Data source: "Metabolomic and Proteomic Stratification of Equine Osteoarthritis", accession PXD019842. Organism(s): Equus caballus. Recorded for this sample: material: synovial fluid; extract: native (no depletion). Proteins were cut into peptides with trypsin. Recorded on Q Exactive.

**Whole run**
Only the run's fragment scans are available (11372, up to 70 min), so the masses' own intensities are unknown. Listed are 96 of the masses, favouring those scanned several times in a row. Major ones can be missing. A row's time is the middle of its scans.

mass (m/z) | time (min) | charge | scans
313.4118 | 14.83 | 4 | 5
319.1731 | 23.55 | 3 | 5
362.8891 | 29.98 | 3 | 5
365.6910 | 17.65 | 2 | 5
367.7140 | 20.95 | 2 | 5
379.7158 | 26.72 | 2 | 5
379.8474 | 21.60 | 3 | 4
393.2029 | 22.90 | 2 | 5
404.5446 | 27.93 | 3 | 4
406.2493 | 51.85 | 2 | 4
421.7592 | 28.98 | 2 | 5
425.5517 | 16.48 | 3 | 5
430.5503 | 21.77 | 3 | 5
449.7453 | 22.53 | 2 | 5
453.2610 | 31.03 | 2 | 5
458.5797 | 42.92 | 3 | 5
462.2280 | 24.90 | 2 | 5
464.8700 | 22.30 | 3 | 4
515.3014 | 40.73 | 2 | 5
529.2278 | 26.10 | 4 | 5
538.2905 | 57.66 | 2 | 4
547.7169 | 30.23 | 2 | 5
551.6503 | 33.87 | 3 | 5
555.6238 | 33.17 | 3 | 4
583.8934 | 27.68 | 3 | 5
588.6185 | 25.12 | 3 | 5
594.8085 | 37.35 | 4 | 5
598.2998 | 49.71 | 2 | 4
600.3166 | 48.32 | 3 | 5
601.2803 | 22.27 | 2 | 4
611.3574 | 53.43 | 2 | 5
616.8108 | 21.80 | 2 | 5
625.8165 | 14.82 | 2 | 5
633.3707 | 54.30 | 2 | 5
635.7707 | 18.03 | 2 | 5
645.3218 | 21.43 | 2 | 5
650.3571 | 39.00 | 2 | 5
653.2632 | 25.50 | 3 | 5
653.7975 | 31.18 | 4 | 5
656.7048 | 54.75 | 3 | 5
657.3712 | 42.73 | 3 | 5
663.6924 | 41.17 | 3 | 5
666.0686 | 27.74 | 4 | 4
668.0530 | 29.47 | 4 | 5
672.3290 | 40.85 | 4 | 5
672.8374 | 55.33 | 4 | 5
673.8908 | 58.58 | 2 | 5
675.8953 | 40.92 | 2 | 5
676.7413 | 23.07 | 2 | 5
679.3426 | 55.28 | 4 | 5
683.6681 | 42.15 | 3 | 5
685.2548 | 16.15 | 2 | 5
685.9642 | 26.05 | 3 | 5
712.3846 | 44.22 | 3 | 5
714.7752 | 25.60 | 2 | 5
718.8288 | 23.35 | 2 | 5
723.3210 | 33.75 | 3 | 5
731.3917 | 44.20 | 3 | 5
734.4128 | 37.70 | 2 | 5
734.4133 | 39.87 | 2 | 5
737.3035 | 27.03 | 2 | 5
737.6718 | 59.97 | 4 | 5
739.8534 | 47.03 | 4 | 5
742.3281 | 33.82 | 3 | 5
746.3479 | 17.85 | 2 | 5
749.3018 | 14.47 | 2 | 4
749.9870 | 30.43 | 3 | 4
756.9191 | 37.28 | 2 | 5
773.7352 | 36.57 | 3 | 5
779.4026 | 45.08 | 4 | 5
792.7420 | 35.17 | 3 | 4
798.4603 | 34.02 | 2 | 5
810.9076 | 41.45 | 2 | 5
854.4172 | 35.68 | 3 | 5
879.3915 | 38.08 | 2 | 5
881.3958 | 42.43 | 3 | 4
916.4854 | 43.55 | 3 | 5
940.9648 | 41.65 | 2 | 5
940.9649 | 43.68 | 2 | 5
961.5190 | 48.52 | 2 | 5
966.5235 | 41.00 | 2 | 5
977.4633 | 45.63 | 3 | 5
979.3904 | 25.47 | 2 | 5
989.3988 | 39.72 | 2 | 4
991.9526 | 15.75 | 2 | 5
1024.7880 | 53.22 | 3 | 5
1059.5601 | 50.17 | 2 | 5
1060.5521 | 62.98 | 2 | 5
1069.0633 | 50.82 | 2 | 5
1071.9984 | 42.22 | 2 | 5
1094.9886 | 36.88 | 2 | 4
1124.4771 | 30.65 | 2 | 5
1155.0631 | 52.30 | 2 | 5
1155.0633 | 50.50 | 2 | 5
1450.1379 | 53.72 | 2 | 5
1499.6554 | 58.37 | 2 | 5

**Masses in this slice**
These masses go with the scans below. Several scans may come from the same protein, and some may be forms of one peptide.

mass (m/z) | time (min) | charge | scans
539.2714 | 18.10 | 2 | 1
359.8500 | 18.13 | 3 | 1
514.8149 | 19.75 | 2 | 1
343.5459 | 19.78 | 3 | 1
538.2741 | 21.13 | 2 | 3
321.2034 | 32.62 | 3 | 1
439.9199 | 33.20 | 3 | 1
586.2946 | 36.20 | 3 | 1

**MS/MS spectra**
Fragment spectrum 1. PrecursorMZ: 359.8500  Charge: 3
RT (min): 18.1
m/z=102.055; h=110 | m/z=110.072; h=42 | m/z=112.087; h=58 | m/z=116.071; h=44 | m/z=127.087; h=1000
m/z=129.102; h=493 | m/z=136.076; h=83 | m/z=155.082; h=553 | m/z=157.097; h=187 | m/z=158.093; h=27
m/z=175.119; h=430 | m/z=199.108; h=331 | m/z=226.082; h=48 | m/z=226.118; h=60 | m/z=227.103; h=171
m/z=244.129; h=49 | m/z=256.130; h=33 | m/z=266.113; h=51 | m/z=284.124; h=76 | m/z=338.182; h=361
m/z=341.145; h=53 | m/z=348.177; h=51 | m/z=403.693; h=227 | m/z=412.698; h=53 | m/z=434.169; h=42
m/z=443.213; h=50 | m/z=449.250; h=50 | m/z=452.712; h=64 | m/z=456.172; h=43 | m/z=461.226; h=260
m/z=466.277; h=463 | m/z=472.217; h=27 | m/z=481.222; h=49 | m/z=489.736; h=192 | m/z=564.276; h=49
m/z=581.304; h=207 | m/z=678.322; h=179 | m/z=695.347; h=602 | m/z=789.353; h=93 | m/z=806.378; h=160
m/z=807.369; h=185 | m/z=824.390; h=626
Best hit: VGPENDKYR 99%
Protein: Fibrinogen gamma chain (FGG, F6W2Y1)
Fragment annotation:
102.055  immonium E
112.087  immonium R-NH3
127.087  int GP-CO
129.102  a2
136.076  immonium Y
155.082  int GP
157.097  b2
158.093  y1-NH3
175.119  y1
199.108  int PE-CO
227.103  int PE
244.129  int DK
266.113  int GPE-H2O
284.124  int GPE
338.182  y2
341.145  int PEN
348.177  y5++
403.693  y6-H2O++
412.698  y6++
443.213  b8-H2O++
449.250  y3-NH3
452.712  y7-NH3++
456.172  int PEND
461.226  y7++
466.277  y3
481.222  y8-NH3++
489.736  y8++
564.276  y4-NH3
581.304  y4
678.322  y5-NH3
695.347  y5
806.378  y6-H2O
807.369  y6-NH3
824.390  y6

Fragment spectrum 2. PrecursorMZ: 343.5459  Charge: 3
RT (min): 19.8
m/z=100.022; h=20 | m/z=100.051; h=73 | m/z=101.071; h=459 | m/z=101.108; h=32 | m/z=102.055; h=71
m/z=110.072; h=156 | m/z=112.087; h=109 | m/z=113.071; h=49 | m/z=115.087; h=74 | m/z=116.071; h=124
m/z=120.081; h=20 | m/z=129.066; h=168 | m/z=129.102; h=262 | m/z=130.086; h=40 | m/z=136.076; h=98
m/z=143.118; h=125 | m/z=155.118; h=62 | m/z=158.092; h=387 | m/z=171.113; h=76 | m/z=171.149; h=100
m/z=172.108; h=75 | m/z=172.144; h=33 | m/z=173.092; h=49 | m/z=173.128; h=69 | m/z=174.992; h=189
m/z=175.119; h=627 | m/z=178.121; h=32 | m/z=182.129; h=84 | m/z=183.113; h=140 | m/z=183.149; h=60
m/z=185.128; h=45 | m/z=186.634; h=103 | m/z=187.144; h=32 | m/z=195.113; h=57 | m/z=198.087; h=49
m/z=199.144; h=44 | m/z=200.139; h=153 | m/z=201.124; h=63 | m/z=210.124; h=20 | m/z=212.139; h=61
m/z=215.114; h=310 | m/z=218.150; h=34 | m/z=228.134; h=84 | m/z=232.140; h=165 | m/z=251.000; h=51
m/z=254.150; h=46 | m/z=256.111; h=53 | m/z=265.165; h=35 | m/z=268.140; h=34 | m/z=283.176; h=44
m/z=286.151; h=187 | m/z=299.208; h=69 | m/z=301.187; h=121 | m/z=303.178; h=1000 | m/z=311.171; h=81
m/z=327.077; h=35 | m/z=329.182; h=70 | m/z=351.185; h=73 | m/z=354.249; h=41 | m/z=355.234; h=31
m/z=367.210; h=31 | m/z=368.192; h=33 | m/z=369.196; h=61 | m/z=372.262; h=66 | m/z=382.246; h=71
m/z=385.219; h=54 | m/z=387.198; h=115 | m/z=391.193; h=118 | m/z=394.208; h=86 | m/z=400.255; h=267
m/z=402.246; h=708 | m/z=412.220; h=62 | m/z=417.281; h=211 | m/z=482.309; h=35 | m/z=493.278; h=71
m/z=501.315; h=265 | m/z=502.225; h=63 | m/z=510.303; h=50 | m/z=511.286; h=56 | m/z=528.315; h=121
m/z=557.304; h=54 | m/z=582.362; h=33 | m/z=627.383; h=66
Best hit: KATVQVVAGR 99%
Protein: Thiol proteinase inhibitor (KNG1, F7C0D9)
Fragment annotation:
101.071  immonium Q
101.108  a1
112.087  immonium R-NH3
129.066  int AG
143.118  int VA-CO
158.092  y1-NH3
171.113  int VA
171.149  int VV-CO
172.144  a2
173.092  int AT
173.128  int TV-CO
175.119  y1
182.129  b2-H2O
183.113  b2-NH3
199.144  int VV
200.139  b2
201.124  int TV
215.114  y2-NH3
228.134  int VQ
232.140  y2
283.176  b3-H2O
286.151  y3-NH3
301.187  b3
303.178  y3
311.171  int TVQ-H2O
329.182  int TVQ
372.262  a4
382.246  b4-H2O
385.219  y4-NH3
400.255  b4
402.246  y4
501.315  y5
510.303  b5-H2O
511.286  b5-NH3
528.315  b5
627.383  b6

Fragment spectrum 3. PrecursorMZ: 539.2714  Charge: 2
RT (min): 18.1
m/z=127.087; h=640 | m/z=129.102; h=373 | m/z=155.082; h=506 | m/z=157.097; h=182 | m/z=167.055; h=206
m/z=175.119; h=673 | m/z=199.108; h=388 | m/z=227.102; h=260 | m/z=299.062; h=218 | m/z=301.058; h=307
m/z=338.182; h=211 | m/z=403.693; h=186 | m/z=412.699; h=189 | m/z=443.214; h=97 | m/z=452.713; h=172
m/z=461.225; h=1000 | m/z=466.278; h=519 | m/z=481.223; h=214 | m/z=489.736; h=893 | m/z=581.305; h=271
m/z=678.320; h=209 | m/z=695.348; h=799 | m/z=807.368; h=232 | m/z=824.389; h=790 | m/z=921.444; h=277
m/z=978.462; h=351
The same neutral mass as scan 1, at another charge and at about the same time. Shared peaks include that scan's y2, y3, y4, y5, y6, y6++, y7++ and y8++.
Best hit: VGPENDKYR 99%
Protein: Fibrinogen gamma chain (FGG, F6W2Y1)
Fragment annotation:
127.087  int GP-CO
129.102  a2
155.082  int GP
157.097  b2
175.119  y1
199.108  int PE-CO
227.102  int PE
338.182  y2
403.693  y6-H2O++
412.699  y6++
443.214  b8-H2O++
452.713  y7-NH3++
461.225  y7++
466.278  y3
481.223  y8-NH3++
489.736  y8++
581.305  y4
678.320  y5-NH3
695.348  y5
807.368  y6-NH3
824.389  y6
921.444  y7
978.462  y8

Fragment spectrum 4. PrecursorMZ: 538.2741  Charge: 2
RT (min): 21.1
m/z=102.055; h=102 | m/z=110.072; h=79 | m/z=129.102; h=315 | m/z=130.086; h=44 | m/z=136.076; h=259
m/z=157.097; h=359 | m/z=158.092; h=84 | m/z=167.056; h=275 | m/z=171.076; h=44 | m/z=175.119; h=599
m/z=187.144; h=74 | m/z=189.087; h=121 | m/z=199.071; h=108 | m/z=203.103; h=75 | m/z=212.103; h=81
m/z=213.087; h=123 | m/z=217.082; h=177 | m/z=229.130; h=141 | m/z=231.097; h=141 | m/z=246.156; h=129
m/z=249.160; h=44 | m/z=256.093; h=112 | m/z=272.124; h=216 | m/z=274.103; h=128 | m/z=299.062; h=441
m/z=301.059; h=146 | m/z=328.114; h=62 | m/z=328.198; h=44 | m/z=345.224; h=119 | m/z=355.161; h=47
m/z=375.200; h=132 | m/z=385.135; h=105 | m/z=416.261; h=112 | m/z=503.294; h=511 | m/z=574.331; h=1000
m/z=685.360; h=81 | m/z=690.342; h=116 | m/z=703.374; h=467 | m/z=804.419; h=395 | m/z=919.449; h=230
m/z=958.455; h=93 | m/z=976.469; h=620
Best hit: VGDTEASAVAR 99%
Protein: Alpha-1-B glycoprotein (A1BG, F6VJR6)
Fragment annotation:
102.055  immonium E
129.102  a2
157.097  b2
158.092  y1-NH3
175.119  y1
189.087  int DT-CO
199.071  int DT-H2O
203.103  int TE-CO
213.087  int TE-H2O
217.082  int DT
229.130  y2-NH3
231.097  int TE
246.156  y2
256.093  int GDT-H2O
272.124  b3
274.103  int GDT
328.198  y3-NH3
345.224  y3
355.161  b4-H2O
416.261  y4
503.294  y5
574.331  y6
685.360  y7-H2O
703.374  y7
804.419  y8
919.449  y9
958.455  y10-H2O
976.469  y10

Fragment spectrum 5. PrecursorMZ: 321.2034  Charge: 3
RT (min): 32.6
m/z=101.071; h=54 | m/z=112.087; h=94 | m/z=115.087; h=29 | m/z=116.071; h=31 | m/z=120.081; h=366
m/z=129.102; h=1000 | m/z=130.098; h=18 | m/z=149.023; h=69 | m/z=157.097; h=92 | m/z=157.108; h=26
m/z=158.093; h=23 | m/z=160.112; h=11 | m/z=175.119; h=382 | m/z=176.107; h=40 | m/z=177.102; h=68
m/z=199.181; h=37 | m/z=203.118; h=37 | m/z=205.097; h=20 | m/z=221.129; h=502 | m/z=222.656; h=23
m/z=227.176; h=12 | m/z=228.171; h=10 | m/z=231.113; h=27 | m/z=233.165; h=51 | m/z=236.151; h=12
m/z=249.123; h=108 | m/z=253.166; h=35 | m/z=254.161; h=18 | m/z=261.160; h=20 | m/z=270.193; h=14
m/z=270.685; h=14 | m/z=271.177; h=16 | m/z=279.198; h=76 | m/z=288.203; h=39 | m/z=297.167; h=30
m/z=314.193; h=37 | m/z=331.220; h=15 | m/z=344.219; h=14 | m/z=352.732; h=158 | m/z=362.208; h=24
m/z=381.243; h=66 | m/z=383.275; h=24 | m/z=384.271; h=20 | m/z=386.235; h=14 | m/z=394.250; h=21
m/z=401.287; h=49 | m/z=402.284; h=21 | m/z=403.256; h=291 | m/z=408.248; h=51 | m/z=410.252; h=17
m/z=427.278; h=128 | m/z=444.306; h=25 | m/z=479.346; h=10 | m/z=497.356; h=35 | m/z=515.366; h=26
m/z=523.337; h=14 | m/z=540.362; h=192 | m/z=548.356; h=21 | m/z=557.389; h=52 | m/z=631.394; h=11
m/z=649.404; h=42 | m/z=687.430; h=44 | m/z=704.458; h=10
Best hit: GVTFLLRR 99%
Protein: Alpha-1-B glycoprotein (A1BG, F6VJR6)
Fragment annotation:
112.087  immonium R-NH3
120.081  immonium F
129.102  a2
157.097  b2
157.108  y1-H2O
158.093  y1-NH3
175.119  y1
199.181  int LL-CO
221.129  int TF-CO
222.656  y3++
227.176  int LL
231.113  int TF-H2O
233.165  int FL-CO
249.123  int TF
261.160  int FL
270.193  int LR
270.685  y4-NH3++
279.198  y4++
314.193  y2-NH3
331.220  y2
344.219  y5-NH3++
352.732  y5++
362.208  int TFL
383.275  int LLR
403.256  y6++
427.278  y3-NH3
444.306  y3
540.362  y4-NH3
557.389  y4
687.430  y5-NH3
704.458  y5

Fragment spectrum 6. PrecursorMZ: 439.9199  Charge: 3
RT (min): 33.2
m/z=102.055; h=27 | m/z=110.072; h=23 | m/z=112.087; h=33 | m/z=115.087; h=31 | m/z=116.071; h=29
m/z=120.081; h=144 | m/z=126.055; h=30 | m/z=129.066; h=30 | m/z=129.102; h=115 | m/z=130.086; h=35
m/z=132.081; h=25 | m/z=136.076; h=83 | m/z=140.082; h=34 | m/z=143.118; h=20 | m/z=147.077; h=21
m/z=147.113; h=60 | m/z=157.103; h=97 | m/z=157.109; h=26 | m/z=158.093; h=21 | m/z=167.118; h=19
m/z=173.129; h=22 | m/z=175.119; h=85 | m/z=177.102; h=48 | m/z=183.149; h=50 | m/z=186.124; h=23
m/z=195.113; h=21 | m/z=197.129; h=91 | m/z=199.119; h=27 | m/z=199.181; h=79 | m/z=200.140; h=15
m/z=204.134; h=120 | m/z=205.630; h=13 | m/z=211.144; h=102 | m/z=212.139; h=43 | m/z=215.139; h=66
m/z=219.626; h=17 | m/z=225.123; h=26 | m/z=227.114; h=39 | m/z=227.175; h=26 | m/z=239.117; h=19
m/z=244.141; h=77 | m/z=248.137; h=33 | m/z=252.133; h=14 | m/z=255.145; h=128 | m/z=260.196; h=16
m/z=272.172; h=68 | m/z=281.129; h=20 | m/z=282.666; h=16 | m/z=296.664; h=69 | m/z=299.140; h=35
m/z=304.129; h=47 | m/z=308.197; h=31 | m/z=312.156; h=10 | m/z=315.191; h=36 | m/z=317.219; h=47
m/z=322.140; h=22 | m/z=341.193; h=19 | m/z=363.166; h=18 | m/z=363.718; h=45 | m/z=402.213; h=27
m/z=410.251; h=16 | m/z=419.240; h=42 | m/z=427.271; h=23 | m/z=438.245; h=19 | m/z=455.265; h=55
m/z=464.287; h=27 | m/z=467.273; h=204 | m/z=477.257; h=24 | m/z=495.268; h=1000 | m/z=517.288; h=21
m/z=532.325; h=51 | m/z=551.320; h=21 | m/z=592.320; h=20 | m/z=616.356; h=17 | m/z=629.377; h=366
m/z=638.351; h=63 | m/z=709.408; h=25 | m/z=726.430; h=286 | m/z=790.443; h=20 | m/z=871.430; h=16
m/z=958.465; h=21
Best hit: RSPPGPPPLFPR 99%
Protein: Fetuin B (FETUB, F6RRV1)
Fragment annotation:
112.087  immonium R-NH3
120.081  immonium F
157.109  y1-H2O
158.093  y1-NH3
167.118  int PP-CO
175.119  y1
183.149  int PL-CO
195.113  int PP
211.144  int PL
219.626  b4++
227.114  b2-NH3
244.141  b2
248.137  b5++
252.133  int PPG
255.145  y2-NH3
272.172  y2
296.664  b6++
308.197  int PPL
315.191  y5++
341.193  b3
363.718  y6++
402.213  y3-NH3
410.251  a4
419.240  y3
438.245  b4
455.265  int PPLF
467.273  a5
477.257  b5-H2O
495.268  b5
532.325  y4
592.320  b6
629.377  y5
709.408  y6-NH3
726.430  y6

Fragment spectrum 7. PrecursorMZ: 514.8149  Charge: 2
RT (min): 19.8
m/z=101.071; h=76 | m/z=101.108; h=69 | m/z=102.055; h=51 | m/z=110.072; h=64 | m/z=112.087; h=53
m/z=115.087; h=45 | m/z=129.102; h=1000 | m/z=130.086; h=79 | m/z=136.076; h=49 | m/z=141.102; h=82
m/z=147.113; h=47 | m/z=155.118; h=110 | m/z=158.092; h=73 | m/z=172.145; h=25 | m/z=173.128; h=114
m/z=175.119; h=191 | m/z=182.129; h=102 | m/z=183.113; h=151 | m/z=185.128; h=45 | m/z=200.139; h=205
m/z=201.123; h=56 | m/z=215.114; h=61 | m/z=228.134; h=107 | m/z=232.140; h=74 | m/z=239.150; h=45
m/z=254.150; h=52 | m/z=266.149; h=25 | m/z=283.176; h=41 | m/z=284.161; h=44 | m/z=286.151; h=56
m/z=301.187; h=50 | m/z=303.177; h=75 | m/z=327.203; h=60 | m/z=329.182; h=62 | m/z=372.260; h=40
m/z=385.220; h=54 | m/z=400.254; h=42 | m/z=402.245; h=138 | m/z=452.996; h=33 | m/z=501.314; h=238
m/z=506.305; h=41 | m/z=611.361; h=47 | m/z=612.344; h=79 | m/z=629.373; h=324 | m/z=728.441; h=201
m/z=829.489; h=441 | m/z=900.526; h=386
The same neutral mass as scan 2, in a different charge state and at about the same time. The peaks in common include scan 2's b2, b3, b4, y1, y2, y3, y4 and y5.
Best hit: KATVQVVAGR 99%
Protein: Thiol proteinase inhibitor (KNG1, F7C0D9)
Fragment annotation:
101.071  immonium Q
101.108  a1
112.087  immonium R-NH3
158.092  y1-NH3
172.145  a2
173.128  int TV-CO
175.119  y1
182.129  b2-H2O
183.113  b2-NH3
200.139  b2
201.123  int TV
215.114  y2-NH3
228.134  int VQ
232.140  y2
283.176  b3-H2O
284.161  b3-NH3
286.151  y3-NH3
301.187  b3
303.177  y3
327.203  int VQV
329.182  int TVQ
372.260  a4
385.220  y4-NH3
400.254  b4
402.245  y4
501.314  y5
506.305  parent-NH3++
612.344  y6-NH3
629.373  y6
728.441  y7
829.489  y8
900.526  y9

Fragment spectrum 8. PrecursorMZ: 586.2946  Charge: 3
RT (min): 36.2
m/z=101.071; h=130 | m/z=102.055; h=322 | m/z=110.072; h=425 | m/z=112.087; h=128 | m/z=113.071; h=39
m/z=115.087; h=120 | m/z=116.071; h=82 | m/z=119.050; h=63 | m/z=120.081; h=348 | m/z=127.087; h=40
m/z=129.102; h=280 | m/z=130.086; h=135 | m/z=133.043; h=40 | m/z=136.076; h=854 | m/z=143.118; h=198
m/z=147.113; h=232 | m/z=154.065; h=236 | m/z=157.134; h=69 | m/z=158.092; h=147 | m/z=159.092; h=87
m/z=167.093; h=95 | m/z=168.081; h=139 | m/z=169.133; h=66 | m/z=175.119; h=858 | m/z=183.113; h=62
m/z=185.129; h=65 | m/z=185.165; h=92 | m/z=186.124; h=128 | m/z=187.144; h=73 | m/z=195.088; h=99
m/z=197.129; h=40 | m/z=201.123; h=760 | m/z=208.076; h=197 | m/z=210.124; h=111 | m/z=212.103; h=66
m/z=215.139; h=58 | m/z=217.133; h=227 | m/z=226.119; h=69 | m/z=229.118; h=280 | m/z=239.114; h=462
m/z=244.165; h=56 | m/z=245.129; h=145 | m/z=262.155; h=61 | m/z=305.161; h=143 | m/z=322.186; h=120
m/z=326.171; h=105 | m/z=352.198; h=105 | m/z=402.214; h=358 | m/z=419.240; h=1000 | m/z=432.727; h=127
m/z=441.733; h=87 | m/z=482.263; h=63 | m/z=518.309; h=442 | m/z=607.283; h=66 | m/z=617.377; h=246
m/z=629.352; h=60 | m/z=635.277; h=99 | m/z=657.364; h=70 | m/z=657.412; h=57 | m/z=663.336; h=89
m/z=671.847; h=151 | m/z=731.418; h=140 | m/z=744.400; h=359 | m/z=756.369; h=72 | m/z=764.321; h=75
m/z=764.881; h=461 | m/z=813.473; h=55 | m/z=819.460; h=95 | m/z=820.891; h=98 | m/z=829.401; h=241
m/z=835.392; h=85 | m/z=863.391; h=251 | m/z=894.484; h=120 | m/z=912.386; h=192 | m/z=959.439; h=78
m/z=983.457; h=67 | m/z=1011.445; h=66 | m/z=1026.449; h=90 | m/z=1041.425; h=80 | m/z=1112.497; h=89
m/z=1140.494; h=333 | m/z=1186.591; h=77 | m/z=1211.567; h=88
Best hit: VEADRYEYNVVPFR 99%
Protein: Cartilage intermediate layer protein 2 (CILP2, F7CCP9)
Fragment annotation:
102.055  immonium E
112.087  immonium R-NH3
120.081  immonium F
136.076  immonium Y
158.092  y1-NH3
169.133  int VP-CO
175.119  y1
197.129  int VP
201.123  a2
210.124  y3++
217.133  int PF-CO
229.118  b2
245.129  int PF
305.161  y2-NH3
322.186  y2
402.214  y3-NH3
419.240  y3
518.309  y4
617.377  y5
663.336  y10-NH3++
671.847  y10++
731.418  y6
756.369  y12-NH3++
764.881  y12++
820.891  y13-NH3++
829.401  y13++
835.392  a7
863.391  b7
894.484  y7
1026.449  b8
1112.497  a9
1140.494  b9
1186.591  y9

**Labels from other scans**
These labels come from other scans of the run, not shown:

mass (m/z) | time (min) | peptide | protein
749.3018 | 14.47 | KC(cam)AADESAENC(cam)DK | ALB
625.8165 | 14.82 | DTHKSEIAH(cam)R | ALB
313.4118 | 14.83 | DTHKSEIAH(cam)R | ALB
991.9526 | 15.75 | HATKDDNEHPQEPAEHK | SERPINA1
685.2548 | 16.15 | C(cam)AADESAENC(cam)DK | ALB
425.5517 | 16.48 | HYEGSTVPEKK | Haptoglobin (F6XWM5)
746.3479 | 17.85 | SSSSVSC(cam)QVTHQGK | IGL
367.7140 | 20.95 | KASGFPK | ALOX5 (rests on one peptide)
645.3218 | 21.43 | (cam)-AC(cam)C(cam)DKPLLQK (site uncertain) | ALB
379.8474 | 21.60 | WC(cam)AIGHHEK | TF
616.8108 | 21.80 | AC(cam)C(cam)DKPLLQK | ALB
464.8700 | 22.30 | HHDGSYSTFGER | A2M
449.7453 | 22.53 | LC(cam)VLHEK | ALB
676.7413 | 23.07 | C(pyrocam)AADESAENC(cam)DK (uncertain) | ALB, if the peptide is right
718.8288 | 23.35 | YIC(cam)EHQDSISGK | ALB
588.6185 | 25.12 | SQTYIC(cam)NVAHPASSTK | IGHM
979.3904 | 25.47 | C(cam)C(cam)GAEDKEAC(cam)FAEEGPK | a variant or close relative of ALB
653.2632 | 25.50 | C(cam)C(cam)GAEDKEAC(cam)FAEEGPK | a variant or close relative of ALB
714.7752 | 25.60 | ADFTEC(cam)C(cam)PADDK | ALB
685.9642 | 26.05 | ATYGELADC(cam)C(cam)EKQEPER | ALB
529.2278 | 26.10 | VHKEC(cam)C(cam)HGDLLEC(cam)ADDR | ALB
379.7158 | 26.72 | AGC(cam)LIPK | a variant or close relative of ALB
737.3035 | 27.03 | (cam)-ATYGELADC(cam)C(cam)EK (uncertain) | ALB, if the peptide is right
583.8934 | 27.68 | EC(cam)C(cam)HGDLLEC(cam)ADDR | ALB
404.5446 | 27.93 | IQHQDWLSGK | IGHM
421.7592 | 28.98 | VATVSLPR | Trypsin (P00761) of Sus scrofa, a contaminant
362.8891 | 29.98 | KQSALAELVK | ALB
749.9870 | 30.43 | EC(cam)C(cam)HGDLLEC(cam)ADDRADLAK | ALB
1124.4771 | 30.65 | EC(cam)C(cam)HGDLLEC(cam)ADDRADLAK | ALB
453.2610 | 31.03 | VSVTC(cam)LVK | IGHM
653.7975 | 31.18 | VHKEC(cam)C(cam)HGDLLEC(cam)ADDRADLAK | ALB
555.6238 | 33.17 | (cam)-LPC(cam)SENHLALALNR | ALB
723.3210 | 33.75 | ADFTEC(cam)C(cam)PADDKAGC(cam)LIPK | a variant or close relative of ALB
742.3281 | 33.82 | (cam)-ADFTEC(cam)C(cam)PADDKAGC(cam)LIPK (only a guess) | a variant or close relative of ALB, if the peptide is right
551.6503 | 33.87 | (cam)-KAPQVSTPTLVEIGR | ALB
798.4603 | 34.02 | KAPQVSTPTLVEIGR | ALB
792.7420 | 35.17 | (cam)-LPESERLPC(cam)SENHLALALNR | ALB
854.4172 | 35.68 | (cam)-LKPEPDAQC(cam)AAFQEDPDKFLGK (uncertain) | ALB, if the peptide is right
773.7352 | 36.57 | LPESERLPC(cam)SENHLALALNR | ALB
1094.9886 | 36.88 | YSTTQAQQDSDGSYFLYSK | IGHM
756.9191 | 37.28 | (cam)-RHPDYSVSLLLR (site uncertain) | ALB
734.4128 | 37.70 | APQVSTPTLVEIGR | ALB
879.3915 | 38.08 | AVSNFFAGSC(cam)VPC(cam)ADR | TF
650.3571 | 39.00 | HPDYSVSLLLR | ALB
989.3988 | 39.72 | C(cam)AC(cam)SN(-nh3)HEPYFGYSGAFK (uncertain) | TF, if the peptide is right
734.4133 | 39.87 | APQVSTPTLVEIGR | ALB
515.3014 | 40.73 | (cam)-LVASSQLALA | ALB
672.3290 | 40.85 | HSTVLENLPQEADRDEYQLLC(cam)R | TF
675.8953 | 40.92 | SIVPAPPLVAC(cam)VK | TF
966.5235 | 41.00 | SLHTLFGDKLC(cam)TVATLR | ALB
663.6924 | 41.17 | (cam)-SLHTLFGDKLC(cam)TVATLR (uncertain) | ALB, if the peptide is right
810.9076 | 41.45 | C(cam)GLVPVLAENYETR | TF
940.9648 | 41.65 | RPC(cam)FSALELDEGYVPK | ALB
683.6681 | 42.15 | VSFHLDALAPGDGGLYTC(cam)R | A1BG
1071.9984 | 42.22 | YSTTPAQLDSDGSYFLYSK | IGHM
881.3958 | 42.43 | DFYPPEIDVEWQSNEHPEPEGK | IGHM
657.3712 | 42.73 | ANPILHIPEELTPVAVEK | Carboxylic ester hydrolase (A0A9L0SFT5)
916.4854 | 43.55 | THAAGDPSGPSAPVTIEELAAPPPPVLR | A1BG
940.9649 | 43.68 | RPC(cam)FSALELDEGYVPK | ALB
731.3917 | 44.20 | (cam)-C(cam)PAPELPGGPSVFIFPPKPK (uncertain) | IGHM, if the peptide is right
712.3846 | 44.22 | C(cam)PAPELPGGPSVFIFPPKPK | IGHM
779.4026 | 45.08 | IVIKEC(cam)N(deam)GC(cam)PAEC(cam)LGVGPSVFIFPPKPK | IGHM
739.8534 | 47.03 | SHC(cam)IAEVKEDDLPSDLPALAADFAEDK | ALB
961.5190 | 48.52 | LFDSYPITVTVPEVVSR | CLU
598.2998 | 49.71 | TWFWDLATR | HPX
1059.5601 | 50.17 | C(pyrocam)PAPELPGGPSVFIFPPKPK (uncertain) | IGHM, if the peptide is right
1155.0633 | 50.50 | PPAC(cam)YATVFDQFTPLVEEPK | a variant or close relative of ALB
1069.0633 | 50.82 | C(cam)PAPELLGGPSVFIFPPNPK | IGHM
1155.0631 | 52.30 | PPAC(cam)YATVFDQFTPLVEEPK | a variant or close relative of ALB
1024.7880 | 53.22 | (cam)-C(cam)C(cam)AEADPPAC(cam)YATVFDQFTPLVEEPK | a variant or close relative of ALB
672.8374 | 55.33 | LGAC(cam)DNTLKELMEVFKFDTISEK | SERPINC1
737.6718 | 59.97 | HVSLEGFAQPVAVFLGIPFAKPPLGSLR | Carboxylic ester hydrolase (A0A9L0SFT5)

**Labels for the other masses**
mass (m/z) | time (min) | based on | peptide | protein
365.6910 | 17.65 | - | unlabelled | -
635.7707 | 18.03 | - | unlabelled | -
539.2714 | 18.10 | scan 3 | VGPENDKYR | FGG
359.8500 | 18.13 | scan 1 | VGPENDKYR | FGG
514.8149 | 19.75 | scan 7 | KATVQVVAGR | KNG1
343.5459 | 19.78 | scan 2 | KATVQVVAGR | KNG1
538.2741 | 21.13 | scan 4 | VGDTEASAVAR | A1BG
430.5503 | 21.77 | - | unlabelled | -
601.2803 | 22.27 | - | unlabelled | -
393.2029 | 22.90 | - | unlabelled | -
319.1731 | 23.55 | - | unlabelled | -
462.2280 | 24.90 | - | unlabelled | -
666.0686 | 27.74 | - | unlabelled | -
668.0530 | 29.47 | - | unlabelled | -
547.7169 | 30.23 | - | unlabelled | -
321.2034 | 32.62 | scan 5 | GVTFLLRR | A1BG
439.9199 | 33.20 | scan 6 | RSPPGPPPLFPR | FETUB
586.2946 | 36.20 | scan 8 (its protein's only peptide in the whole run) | VEADRYEYNVVPFR | CILP2 (rests on one peptide)
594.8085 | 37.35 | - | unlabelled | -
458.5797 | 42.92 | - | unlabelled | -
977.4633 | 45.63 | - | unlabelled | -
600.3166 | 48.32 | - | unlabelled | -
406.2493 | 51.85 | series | likely a PEG-type polymer or detergent, in a series 44.026 Da apart in neutral mass | -
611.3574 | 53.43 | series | likely a PEG-type polymer or detergent, in a series 44.026 Da apart in neutral mass | -
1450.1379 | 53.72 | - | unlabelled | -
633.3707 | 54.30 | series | likely a PEG-type polymer or detergent, in a series 44.026 Da apart in neutral mass | -
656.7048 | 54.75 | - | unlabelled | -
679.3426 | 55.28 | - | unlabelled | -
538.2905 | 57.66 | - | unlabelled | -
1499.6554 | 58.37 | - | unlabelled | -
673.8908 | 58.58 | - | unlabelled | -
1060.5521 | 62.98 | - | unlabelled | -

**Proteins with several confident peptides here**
- Scans 4 and 5: 2 peptides of Alpha-1-B glycoprotein (A1BG, F6VJR6). These scans cover residues 148-155 and 447-457 of its 506 residues.